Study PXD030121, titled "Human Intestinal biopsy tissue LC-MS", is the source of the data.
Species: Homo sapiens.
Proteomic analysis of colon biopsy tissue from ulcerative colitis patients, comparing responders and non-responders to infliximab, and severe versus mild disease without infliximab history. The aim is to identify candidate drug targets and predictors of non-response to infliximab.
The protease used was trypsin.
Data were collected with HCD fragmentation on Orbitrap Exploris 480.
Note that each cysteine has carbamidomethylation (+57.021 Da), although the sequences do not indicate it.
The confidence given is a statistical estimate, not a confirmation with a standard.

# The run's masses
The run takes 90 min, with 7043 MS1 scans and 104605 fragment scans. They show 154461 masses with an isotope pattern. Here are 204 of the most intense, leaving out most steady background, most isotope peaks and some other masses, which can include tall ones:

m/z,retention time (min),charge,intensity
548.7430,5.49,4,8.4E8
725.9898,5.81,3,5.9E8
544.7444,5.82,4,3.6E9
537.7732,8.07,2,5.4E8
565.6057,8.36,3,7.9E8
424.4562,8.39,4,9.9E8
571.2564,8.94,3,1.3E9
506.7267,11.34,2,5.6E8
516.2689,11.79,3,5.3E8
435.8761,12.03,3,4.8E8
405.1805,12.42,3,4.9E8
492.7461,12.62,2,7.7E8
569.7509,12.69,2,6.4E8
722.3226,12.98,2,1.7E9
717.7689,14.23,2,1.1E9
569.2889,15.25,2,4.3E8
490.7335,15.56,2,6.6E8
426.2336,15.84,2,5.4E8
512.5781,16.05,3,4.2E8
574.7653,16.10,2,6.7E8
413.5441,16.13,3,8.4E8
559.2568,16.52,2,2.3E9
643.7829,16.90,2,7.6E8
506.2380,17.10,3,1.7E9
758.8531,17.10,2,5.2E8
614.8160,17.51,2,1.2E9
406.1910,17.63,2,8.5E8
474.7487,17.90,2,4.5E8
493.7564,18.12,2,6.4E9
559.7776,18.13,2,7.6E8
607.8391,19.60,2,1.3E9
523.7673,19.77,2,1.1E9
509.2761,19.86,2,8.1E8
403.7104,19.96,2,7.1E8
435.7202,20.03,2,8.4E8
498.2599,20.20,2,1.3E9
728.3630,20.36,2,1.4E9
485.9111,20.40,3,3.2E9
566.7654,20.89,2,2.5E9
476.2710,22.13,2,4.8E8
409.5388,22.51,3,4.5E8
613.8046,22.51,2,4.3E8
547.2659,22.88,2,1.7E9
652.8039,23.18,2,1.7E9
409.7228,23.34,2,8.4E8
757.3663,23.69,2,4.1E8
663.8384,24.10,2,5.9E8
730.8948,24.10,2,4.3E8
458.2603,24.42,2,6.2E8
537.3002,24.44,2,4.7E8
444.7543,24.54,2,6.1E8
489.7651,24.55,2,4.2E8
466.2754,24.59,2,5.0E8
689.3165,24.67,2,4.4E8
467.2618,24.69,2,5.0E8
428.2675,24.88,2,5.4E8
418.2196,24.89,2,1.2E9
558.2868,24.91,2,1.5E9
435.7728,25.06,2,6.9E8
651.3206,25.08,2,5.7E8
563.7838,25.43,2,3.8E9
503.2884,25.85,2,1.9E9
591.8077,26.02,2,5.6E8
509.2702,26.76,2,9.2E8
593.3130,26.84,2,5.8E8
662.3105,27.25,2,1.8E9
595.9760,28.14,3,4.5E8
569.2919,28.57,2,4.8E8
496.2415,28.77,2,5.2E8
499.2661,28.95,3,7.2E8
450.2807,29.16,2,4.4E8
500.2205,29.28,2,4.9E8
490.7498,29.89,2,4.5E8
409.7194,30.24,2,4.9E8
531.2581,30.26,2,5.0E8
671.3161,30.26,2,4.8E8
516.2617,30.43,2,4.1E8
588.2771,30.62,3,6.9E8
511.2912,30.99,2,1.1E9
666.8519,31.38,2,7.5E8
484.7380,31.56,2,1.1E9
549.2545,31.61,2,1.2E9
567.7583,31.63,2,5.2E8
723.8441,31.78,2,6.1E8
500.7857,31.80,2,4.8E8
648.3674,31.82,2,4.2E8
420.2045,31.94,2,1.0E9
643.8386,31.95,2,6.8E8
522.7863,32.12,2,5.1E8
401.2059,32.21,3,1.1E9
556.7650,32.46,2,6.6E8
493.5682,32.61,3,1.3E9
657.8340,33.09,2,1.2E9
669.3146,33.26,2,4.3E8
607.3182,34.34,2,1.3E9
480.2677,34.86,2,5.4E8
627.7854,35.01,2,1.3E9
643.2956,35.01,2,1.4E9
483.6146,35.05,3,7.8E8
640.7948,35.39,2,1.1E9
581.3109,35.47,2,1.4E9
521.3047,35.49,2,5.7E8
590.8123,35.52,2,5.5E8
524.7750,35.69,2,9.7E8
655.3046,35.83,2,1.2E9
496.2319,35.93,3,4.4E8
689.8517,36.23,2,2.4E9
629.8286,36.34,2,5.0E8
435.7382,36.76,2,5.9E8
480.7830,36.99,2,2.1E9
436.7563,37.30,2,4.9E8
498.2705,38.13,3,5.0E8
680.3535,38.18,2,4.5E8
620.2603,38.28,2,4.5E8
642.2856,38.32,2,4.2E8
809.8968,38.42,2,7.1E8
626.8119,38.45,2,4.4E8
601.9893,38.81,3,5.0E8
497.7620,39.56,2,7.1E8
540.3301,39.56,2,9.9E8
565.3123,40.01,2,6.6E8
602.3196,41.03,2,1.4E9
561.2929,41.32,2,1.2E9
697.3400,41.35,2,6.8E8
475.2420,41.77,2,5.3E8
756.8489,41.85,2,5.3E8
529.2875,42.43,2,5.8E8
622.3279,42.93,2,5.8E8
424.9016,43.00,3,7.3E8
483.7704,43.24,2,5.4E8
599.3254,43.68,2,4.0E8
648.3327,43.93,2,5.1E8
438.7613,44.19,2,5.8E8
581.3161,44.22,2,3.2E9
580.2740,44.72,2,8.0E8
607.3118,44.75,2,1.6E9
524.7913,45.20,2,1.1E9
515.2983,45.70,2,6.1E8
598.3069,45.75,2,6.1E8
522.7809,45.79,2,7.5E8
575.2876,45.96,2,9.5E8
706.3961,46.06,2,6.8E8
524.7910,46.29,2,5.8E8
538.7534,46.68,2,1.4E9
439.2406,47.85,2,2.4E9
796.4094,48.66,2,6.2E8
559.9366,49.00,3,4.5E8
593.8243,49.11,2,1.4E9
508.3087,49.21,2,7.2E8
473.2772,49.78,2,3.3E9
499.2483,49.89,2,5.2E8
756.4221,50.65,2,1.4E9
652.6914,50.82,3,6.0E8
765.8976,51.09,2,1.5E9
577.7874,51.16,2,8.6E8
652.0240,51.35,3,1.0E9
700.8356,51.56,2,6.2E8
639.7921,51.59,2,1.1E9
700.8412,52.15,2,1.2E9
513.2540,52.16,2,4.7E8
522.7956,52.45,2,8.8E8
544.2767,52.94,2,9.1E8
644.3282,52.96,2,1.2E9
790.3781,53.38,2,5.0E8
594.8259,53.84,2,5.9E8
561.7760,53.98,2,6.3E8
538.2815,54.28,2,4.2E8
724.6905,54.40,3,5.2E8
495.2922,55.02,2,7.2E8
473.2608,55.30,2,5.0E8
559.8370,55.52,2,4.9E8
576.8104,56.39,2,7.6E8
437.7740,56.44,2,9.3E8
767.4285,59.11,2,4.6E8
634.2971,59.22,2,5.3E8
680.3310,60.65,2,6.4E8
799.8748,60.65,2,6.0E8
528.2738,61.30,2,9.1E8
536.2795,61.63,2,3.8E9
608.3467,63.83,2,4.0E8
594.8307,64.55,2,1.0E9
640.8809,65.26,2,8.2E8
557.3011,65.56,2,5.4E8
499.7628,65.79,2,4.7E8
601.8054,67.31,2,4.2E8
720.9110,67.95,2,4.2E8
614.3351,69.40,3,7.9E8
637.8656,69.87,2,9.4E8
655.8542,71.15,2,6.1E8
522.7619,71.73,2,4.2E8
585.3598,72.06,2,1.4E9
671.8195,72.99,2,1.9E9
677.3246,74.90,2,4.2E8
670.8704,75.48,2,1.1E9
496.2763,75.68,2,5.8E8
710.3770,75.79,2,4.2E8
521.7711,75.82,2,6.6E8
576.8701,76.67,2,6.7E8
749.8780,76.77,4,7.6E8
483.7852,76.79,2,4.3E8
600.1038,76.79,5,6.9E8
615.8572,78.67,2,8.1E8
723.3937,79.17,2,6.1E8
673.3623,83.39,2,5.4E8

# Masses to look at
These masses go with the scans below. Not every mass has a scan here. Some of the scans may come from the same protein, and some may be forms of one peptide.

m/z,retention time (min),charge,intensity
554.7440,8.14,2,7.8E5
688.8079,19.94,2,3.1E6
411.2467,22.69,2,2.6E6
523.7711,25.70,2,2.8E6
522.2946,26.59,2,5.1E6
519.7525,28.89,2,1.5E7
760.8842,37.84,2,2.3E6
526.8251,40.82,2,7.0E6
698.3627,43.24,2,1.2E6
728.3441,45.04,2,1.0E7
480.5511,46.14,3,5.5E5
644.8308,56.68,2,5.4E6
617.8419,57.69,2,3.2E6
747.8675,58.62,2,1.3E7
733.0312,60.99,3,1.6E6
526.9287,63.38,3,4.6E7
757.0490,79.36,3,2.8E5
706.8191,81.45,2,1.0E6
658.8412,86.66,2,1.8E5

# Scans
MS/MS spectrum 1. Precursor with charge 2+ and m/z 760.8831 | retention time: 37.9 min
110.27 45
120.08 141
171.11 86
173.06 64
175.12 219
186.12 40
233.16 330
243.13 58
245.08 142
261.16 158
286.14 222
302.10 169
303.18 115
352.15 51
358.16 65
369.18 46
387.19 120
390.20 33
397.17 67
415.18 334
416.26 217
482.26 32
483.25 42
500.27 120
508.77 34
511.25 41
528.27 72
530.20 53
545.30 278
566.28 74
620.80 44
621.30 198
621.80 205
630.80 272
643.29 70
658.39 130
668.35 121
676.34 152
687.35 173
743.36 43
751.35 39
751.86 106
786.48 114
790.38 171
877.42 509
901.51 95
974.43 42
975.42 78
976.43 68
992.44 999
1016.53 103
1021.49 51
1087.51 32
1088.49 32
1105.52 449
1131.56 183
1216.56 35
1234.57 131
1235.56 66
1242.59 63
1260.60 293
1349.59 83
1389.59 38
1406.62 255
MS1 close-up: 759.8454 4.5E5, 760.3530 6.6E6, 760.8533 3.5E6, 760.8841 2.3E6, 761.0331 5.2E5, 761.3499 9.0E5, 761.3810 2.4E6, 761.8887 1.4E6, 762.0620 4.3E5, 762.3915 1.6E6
Peptide matches: {"FLEDDDKLEQIR": "firm, 99%"}
Peak identities: 120.08: imm. F, 175.12: y1, 233.16: a2, 243.13: internal LE, 245.08: internal ED, 261.16: b2, 358.16: internal LED, 390.20: b3, 416.26: y3, 508.77: y8++, 545.30: y4, 566.28: y9++, 621.80: y10-H2O++, 630.80: y10++, 658.39: y5, 687.35: y11++, 786.48: y6, 901.51: y7, 1016.53: y8, 1131.56: y9, 1242.59: y10-H2O, 1260.60: y10

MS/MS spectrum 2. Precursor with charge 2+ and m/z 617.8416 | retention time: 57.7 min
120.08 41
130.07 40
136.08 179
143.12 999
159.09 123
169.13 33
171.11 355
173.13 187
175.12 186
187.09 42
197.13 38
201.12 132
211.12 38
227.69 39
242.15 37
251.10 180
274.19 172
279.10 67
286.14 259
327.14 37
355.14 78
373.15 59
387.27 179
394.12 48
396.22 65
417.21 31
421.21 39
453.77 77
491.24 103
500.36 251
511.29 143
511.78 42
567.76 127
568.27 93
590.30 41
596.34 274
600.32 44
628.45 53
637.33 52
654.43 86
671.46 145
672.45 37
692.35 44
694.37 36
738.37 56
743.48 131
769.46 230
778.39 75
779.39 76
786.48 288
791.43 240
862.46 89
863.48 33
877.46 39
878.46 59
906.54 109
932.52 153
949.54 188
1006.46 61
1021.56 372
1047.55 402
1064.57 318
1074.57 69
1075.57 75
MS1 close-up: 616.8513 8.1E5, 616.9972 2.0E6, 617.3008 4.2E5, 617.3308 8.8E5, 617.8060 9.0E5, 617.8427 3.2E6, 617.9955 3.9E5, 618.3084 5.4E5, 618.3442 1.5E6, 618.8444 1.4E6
Peptide matches: {"GIDYDK[Carbamyl]LIVR": "good, 90%"}
Peak identities: 136.08: imm. Y, 143.12: a2, 171.11: b2, 175.12: y1, 251.10: internal DY-CO, 274.19: y2, 279.10: internal DY, 286.14: b3, 387.27: y3, 394.12: internal DYD, 500.36: y4, 654.43: y5-NH3, 671.46: y5, 769.46: y6-NH3, 786.48: y6, 932.52: y7-NH3, 949.54: y7, 1047.55: y8-NH3, 1064.57: y8

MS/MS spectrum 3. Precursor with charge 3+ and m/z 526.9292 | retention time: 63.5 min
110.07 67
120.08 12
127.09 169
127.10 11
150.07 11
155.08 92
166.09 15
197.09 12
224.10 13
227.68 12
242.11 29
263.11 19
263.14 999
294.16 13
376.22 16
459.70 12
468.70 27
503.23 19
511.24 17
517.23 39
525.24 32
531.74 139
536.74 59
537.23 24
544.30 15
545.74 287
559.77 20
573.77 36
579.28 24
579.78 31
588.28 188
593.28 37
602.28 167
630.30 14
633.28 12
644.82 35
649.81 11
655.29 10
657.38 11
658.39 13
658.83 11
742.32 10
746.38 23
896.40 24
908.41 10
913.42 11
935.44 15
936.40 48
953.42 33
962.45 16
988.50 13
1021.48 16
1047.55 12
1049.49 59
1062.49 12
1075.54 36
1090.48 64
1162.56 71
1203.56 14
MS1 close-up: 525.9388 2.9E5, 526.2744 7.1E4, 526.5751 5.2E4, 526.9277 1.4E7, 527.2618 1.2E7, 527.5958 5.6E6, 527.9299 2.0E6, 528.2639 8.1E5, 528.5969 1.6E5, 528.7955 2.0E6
Peptide matches: {"GPSSEAMHVGHLIPF": "firm, 99%"}
Peak identities: 110.07: imm. H, 120.08: imm. F, 127.09: a2, 155.08: b2, 166.09: y1, 224.10: b3-H2O, 242.11: b3, 263.14: y2, 294.16: internal HVG, 376.22: y3, 536.74: b11-H2O++, 545.74: b11++, 593.28: b12-H2O++, 602.28: b12++, 649.81: b13-H2O++, 658.83: b13++, 896.40: b9, 953.42: b10, 1090.48: b11, 1203.56: b12

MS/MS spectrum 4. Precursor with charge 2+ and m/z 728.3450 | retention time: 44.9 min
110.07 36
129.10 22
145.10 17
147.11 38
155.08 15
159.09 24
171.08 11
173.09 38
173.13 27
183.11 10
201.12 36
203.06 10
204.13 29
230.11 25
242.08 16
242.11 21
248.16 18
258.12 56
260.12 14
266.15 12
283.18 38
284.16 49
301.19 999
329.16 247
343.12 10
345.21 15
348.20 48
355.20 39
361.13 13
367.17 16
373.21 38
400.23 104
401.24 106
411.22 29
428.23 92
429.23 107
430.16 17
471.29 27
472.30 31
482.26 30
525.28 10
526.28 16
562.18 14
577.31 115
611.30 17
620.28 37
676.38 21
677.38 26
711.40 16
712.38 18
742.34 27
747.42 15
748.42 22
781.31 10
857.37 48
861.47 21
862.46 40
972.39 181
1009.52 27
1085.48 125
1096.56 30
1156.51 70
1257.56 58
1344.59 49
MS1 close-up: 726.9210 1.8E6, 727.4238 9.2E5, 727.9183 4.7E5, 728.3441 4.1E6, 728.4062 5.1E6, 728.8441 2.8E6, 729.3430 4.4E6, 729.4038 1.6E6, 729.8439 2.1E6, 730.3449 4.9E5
Peptide matches: {"DSGTSFNAVPLHPN": "good, 90%"}
Peak identities: 110.07: imm. H, 203.06: b2, 230.11: y2, 242.08: b3-H2O, 343.12: b4-H2O, 361.13: b4, 367.17: y3, 430.16: b5-H2O, 577.31: y5, 676.38: y6, 747.42: y7, 861.47: y8

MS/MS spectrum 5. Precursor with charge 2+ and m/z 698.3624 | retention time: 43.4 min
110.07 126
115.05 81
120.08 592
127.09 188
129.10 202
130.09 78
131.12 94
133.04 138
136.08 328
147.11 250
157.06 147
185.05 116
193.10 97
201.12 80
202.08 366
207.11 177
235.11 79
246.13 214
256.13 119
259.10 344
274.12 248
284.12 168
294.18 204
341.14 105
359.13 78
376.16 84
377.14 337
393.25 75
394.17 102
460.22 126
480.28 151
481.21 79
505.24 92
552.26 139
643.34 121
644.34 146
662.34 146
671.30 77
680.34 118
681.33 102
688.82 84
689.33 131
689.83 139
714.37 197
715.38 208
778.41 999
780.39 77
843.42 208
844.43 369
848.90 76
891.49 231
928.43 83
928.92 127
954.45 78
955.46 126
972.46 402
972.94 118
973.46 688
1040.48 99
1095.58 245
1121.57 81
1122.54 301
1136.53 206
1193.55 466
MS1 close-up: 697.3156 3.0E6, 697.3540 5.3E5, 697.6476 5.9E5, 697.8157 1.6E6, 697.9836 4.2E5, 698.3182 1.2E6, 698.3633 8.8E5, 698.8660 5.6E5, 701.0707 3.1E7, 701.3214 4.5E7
Peptide matches: {"K[Carbamyl]EGFIPSNYVAK": "good, 90%"}
Peak identities: 120.08: imm. F, 129.10: y1-H2O, 130.09: y1-NH3, 136.08: imm. Y, 147.11: y1, 201.12: y2-NH3, 284.12: b2-NH3, 341.14: b3-NH3, 480.28: y4, 505.24: b4, 715.38: b6, 778.41: y7, 891.49: y8, 1095.58: y10

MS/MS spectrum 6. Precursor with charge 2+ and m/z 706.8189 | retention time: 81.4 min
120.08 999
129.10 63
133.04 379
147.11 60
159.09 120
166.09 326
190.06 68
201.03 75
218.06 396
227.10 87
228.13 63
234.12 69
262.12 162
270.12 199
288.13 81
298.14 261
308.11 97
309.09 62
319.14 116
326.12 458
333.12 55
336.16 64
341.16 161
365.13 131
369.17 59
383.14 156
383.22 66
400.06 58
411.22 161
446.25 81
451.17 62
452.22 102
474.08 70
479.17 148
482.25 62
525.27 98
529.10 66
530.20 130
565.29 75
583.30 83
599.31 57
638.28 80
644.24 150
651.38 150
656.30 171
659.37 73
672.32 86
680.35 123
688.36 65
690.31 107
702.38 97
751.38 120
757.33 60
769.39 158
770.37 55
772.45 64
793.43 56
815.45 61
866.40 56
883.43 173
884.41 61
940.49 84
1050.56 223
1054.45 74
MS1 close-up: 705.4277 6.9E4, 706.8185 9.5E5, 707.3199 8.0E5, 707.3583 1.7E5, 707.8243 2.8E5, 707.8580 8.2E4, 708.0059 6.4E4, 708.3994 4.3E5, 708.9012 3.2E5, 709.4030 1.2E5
Peptide matches: {"WTAPEAINFGCF": "firm, 99%"}
Peak identities: 120.08: imm. F, 133.04: imm. C(cam), 159.09: imm. W, 166.09: y1, 190.06: internal GC-CO, 218.06: internal GC, 227.10: internal PE, 228.13: internal IN, 234.12: internal NF-CO, 262.12: internal NF, 270.12: b2-H2O, 288.13: b2, 298.14: internal APE, 308.11: y2-H2O, 319.14: internal NFG, 326.12: y2, 341.16: b3-H2O, 365.13: y3-H2O, 369.17: internal APEA, 383.14: y3, 411.22: internal PEAI, 479.17: internal NFGC, 525.27: internal PEAIN, 530.20: y4, 638.28: b6-H2O, 644.24: y5, 656.30: b6, 751.38: b7-H2O, 757.33: y6, 769.39: b7, 866.40: b8-NH3, 883.43: b8, 1054.45: y9

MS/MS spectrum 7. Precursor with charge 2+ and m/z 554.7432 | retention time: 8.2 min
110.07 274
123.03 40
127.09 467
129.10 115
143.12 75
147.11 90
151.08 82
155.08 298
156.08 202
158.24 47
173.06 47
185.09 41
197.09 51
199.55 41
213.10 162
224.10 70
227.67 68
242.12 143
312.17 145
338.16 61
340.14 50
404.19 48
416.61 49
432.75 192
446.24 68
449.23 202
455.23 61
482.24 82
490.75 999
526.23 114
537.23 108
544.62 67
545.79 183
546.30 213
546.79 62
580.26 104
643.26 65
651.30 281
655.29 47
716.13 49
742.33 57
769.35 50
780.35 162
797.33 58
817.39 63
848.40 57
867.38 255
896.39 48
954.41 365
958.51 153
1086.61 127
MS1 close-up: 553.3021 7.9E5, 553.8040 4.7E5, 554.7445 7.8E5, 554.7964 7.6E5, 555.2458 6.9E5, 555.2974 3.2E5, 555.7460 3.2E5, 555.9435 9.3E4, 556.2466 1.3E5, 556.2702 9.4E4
Against scan 3, the neutral mass is about 470.29 Da lighter. Recurring here: that scan's b2, b3 and b9.
Peptide matches: {"GPSSEAMHVGH": "firm, 99%"}
Peak identities: 110.07: imm. H, 127.09: a2, 155.08: b2, 156.08: y1, 213.10: y2, 224.10: b3-H2O, 242.12: b3, 312.17: y3, 340.14: internal AMH, 449.23: y4, 526.23: y10++, 580.26: y5, 651.30: y6, 780.35: y7, 797.33: b8, 867.38: y8, 896.39: b9, 954.41: y9

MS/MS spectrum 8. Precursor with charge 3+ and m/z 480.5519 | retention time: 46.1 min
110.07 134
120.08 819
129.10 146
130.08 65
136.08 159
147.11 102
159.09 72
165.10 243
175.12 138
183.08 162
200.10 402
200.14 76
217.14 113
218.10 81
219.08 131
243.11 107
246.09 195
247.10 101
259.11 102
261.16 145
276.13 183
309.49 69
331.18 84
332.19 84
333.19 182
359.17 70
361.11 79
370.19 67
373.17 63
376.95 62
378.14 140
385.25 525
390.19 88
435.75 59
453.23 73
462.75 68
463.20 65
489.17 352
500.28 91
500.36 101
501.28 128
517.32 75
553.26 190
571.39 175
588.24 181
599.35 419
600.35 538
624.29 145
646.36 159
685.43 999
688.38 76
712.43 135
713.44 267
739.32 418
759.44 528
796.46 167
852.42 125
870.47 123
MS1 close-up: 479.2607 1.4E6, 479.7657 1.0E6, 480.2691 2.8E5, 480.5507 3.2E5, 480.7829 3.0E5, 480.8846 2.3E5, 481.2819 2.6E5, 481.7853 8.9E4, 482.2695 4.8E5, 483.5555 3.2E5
Peptide matches: {"DMNQVLDAYENK": "firm, 99%"}
Peak identities: 129.10: y1-H2O, 130.08: y1-NH3, 136.08: imm. Y, 147.11: y1, 219.08: a2, 261.16: y2, 361.11: b3, 373.17: y3-NH3, 390.19: y3, 489.17: b4, 553.26: y4, 588.24: b5, 624.29: y5, 739.32: y6
Apparently also in the isolation window: GGMIVDPLR (2+), giving 175.12: y1, 246.09: b3, 359.17: b4, 385.25: y3, 500.28: y4, 599.35: y5, 712.43: y6

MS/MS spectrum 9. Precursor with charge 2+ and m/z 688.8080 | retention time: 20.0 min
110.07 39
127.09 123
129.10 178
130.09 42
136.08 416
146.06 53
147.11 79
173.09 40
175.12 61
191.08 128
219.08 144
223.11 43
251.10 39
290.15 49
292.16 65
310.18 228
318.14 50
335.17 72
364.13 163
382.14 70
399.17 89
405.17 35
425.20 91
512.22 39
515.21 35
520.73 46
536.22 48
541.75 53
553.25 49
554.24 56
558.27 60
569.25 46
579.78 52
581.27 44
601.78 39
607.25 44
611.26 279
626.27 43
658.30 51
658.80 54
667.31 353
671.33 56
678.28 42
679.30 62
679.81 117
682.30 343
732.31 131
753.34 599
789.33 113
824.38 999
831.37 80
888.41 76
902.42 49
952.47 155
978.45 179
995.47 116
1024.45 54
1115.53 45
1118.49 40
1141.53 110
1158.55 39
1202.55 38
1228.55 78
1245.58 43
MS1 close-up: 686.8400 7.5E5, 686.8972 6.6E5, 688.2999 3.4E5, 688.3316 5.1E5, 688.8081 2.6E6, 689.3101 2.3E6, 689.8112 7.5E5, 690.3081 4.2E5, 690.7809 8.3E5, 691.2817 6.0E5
Peptide matches: {"MSYK[Carbamyl]AAAGEDYK": "good, 90%"}
Peak identities: 129.10: y1-H2O, 130.09: y1-NH3, 136.08: imm. Y, 147.11: y1, 191.08: a2, 219.08: b2, 223.11: internal SY-CO, 251.10: internal SY, 292.16: y2-H2O, 310.18: y2, 335.17: internal YK[Carbamyl], 364.13: b3-H2O, 382.14: b3, 425.20: y3, 536.22: b4-NH3, 553.25: b4, 554.24: y4, 579.78: y10++, 607.25: b5-NH3, 611.26: y5, 678.28: b6-NH3, 679.81: prec-H2O++, 682.30: y6, 753.34: y7, 824.38: y8, 978.45: y9-NH3, 995.47: y9, 1158.55: y10, 1228.55: y11-NH3, 1245.58: y11

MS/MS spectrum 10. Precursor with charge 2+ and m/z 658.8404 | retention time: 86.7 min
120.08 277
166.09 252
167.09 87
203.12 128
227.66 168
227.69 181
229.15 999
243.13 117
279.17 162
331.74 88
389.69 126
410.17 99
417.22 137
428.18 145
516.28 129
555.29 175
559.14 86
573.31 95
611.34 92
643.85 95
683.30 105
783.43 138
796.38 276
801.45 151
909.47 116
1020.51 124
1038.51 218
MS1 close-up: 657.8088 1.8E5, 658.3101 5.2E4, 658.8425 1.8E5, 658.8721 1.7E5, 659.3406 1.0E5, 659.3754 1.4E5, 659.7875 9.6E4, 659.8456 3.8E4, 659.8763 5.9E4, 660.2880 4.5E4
Peptide matches: {"PNSEPASLLELF": "firm, 99%"}
Peak identities: 120.08: imm. F, 166.09: y1, 279.17: y2, 410.17: b4-H2O, 428.18: b4, 683.30: b7, 796.38: b8, 909.47: b9, 1020.51: b10-H2O, 1038.51: b10

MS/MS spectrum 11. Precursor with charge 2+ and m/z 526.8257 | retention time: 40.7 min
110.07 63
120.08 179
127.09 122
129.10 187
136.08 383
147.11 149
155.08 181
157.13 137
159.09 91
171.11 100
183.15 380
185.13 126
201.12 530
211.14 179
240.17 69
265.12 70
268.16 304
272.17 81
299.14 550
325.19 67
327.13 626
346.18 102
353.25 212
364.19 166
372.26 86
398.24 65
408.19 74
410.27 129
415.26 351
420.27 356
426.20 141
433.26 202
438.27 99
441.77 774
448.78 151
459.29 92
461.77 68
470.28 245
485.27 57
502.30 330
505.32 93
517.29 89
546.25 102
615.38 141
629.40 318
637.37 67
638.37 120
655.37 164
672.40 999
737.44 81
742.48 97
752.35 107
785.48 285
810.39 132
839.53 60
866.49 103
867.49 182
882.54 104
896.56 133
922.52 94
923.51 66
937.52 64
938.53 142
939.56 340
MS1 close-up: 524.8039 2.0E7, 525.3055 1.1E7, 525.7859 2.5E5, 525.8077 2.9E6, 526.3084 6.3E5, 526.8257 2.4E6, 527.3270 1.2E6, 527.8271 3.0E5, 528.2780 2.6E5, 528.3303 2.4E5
Peptide matches: {"IGPLGLSPK[Carbamyl]K": "good, 90%"}
Peak identities: 129.10: y1-H2O, 147.11: y1, 171.11: b2, 240.17: a3, 268.16: b3, 325.19: internal GPLG, 398.24: y3-NH3, 410.27: a5, 415.26: y3, 433.26: y8-NH3++, 438.27: b5, 441.77: y8++, 461.77: y9-NH3++, 470.28: y9++, 485.27: y4-NH3, 502.30: y4, 615.38: y5, 655.37: y6-NH3, 672.40: y6, 785.48: y7, 882.54: y8, 922.52: y9-NH3, 939.56: y9

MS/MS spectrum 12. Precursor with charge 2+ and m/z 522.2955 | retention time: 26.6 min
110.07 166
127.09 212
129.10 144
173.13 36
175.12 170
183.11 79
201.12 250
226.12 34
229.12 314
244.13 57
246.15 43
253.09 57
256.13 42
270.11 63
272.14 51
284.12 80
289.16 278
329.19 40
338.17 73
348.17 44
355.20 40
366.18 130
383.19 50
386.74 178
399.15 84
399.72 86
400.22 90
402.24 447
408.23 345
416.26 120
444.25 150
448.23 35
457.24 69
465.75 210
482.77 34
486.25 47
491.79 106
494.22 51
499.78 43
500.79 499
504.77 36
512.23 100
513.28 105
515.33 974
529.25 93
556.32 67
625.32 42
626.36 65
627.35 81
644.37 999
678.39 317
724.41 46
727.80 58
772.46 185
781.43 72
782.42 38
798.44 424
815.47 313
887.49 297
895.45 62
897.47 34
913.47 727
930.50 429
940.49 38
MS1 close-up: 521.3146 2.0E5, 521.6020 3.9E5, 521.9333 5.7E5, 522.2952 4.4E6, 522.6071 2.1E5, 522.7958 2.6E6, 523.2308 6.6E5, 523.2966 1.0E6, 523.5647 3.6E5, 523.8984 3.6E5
Peptide matches: {"IDK[Carbamyl]ELINR": "fair, 70%", "[Carbamyl]-IDKELINR": "speculative, 15%"}
Positional isomers that this scan does not fully resolve.
Peak identities (top candidate): 175.12: y1, 201.12: a2, 229.12: b2, 256.13: b4-H2O++, 272.14: y2-NH3, 289.16: y2, 383.19: b3-NH3, 399.72: y6-NH3++, 400.22: b3, 402.24: y3, 457.24: y7-NH3++, 512.23: b4-NH3, 515.33: y4, 625.32: b5-NH3, 626.36: y5-H2O, 644.37: y5, 798.44: y6-NH3, 815.47: y6, 913.47: y7-NH3, 930.50: y7

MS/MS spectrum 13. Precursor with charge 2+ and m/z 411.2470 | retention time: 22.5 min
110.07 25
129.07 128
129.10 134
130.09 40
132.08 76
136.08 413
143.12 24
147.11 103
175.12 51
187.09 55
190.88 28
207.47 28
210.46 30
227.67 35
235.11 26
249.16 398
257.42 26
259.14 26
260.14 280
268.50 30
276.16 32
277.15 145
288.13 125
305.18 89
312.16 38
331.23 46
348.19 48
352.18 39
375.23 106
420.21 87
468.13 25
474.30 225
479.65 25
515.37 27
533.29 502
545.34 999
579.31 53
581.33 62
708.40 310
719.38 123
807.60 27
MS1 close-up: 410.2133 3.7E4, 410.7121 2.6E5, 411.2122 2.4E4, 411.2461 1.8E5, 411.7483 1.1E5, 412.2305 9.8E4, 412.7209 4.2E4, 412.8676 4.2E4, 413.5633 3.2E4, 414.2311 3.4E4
Peptide matches: {"LYAVVTR": "firm, 98%"}
Peak identities: 136.08: imm. Y, 175.12: y1, 235.11: internal YA, 249.16: a2, 259.14: b2-H2O, 276.16: y2, 277.15: b2, 348.19: b3, 375.23: y3, 474.30: y4, 545.34: y5, 708.40: y6

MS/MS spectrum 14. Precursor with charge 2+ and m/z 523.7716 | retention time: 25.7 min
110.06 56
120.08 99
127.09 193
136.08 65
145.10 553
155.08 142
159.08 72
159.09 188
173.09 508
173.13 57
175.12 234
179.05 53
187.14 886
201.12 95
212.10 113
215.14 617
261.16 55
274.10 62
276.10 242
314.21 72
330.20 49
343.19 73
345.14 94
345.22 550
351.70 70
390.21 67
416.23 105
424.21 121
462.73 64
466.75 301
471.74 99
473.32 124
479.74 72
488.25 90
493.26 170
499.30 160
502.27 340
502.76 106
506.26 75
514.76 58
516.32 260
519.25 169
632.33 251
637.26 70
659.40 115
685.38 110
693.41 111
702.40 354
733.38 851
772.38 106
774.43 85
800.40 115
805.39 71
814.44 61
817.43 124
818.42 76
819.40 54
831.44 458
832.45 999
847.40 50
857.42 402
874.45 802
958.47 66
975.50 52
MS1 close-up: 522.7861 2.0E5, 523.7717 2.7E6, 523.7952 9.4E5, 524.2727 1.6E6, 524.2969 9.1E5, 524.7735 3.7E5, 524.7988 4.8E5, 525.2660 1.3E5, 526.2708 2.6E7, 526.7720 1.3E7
Peptide matches: {"ATGDWK[Carbamyl]GLR": "good, 90%"}
Peak identities: 145.10: a2, 155.08: b2-H2O, 159.08: internal TG, 159.09: imm. W, 173.09: b2, 175.12: y1, 212.10: b3-H2O, 274.10: internal TGD, 343.19: y5-NH3++, 345.14: b4, 345.22: y3, 351.70: y5++, 479.74: y8-NH3++, 488.25: y8++, 499.30: y4-NH3, 514.76: prec-H2O++, 516.32: y4, 685.38: y5-NH3, 702.40: y5, 800.40: y6-NH3, 817.43: y6, 857.42: y7-NH3, 874.45: y7, 958.47: y8-NH3, 975.50: y8

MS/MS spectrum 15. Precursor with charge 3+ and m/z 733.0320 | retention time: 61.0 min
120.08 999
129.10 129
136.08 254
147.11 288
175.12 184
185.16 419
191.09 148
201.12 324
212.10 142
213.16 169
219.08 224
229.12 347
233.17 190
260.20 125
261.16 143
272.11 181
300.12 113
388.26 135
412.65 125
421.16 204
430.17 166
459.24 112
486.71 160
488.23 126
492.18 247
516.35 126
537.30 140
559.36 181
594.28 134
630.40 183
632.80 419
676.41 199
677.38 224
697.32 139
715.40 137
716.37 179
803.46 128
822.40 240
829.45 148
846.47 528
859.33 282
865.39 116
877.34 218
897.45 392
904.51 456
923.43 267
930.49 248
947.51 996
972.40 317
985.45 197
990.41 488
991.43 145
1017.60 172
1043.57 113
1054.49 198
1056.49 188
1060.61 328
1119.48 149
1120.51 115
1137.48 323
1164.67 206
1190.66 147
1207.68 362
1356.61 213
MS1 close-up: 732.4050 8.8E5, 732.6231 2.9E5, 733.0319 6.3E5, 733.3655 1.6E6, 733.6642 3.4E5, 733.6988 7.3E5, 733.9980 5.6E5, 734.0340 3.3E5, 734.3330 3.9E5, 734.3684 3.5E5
Peptide matches: {"MSASDPNSSIFLTDTAK[Carbamyl]QIK": "good, 90%"}
Peak identities: 120.08: imm. F, 129.10: y1-H2O, 147.11: y1, 191.09: a2, 201.12: internal SI, 212.10: internal PN, 219.08: b2, 233.17: internal IF-CO, 260.20: y2, 261.16: internal IF, 272.11: b3-H2O, 300.12: internal SDP, 388.26: y3, 492.18: b5, 559.36: y4, 630.40: y5, 829.45: y7-NH3, 846.47: y7, 859.33: b9-H2O, 877.34: b9, 930.49: y8-NH3, 947.51: y8, 972.40: b10-H2O, 990.41: b10, 1043.57: y9-NH3, 1060.61: y9, 1119.48: b11-H2O, 1137.48: b11, 1190.66: y10-NH3, 1207.68: y10

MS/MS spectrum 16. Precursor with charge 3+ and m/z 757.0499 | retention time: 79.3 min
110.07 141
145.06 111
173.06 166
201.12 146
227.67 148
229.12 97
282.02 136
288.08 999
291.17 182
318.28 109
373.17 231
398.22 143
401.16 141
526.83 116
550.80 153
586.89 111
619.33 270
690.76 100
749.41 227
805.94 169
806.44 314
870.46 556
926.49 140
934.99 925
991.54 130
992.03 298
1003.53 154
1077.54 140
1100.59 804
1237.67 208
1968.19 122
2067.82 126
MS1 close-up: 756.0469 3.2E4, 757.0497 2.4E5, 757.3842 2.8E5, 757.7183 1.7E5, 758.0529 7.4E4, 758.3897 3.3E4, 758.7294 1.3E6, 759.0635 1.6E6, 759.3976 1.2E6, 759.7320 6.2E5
Peptide matches: {"N[Deamidated]GDLEEIFLHPGESVIQVSGK": "good, 95%"}
Peak identities: 110.07: imm. H, 145.06: a2, 173.06: b2, 201.12: internal DL-CO, 229.12: internal DL, 288.08: b3, 291.17: y3, 373.17: a4, 398.22: internal FLH, 401.16: b4, 550.80: y11++, 619.33: y12++, 749.41: y14++, 805.94: y15++, 806.44: y15++ isotope, 870.46: y16++, 926.49: y17-NH3++, 934.99: y17++, 991.54: y18++, 1003.53: y10, 1077.54: y20++, 1100.59: y11, 1237.67: y12

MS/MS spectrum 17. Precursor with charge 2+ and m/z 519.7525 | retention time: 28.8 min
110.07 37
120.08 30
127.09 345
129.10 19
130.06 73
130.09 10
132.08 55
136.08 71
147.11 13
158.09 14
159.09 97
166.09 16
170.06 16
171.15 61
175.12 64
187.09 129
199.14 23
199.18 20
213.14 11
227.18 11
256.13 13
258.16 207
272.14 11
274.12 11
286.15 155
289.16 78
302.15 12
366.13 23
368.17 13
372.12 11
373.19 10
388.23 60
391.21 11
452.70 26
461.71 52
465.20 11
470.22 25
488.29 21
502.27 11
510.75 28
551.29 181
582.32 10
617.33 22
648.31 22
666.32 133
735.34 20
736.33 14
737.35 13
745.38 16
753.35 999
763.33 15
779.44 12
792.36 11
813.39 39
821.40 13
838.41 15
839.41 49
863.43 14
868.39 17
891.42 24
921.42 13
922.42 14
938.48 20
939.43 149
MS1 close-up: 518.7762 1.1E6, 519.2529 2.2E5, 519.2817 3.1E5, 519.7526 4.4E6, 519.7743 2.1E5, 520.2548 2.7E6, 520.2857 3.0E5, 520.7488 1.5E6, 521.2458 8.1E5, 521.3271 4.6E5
Peptide matches: {"VWSDYVGGR": "firm, 99%"}
Peak identities: 136.08: imm. Y, 158.09: y1-NH3, 159.09: imm. W, 175.12: y1, 258.16: a2, 272.14: y3-NH3, 274.12: internal WS, 286.15: b2, 289.16: y3, 366.13: internal SDY, 368.17: y7-H2O++, 373.19: b3, 388.23: y4, 461.71: y8-NH3++, 465.20: internal SDYV, 470.22: y8++, 551.29: y5, 648.31: y6-H2O, 666.32: y6, 735.34: y7-H2O, 753.35: y7, 921.42: y8-H2O, 922.42: y8-H2O isotope, 939.43: y8

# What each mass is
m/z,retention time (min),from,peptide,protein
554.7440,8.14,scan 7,GPSSEAMHVGH,WARS1
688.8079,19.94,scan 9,MSYK[Carbamyl]AAAGEDYK,WARS1
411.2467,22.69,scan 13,LYAVVTR,LYN
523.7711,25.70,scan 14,ATGDWK[Carbamyl]GLR,RPL12
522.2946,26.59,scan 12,IDK[Carbamyl]ELINR (site uncertain),WARS1
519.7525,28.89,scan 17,VWSDYVGGR,ZG16
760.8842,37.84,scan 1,FLEDDDKLEQIR,WARS1
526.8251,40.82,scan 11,IGPLGLSPK[Carbamyl]K,RPL12
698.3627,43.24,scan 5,K[Carbamyl]EGFIPSNYVAK,LYN
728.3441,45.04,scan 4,DSGTSFNAVPLHPN,ZG16
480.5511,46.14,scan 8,DMNQVLDAYENK,WARS1
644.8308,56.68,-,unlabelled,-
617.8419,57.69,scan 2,GIDYDK[Carbamyl]LIVR,WARS1
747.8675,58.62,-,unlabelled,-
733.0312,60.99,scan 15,MSASDPNSSIFLTDTAK[Carbamyl]QIK,WARS1
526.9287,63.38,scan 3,GPSSEAMHVGHLIPF,WARS1
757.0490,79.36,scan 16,N[Deamidated]GDLEEIFLHPGESVIQVSGK,ZG16
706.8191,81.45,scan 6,WTAPEAINFGCF,LYN
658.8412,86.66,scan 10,PNSEPASLLELF,WARS1

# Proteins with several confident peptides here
- Scans 1, 2, 3, 7, 8, 9, 10, 12 and 15: 9 peptides of Tryptophan--tRNA ligase, cytoplasmic (WARS1, P23381). These scans cover residues 2-13, 48-59, 97-106, 112-119, 142-153, 163-177, 350-369 and 406-417 of its 471 residues.
- Scans 4, 16 and 17: 3 peptides of Zymogen granule membrane protein 16 (ZG16, O60844). These scans cover residues 71-100 and 123-136 of its 167 residues.
- Scans 5, 6 and 13: 3 peptides of Tyrosine-protein kinase Lyn (LYN, P07948). These scans cover residues 109-120, 305-311 and 409-420 of its 512 residues.
- Scans 11 and 14: 2 peptides of Large ribosomal subunit protein uL11 (RPL12, P30050). These scans cover residues 32-41 and 49-57 of its 165 residues.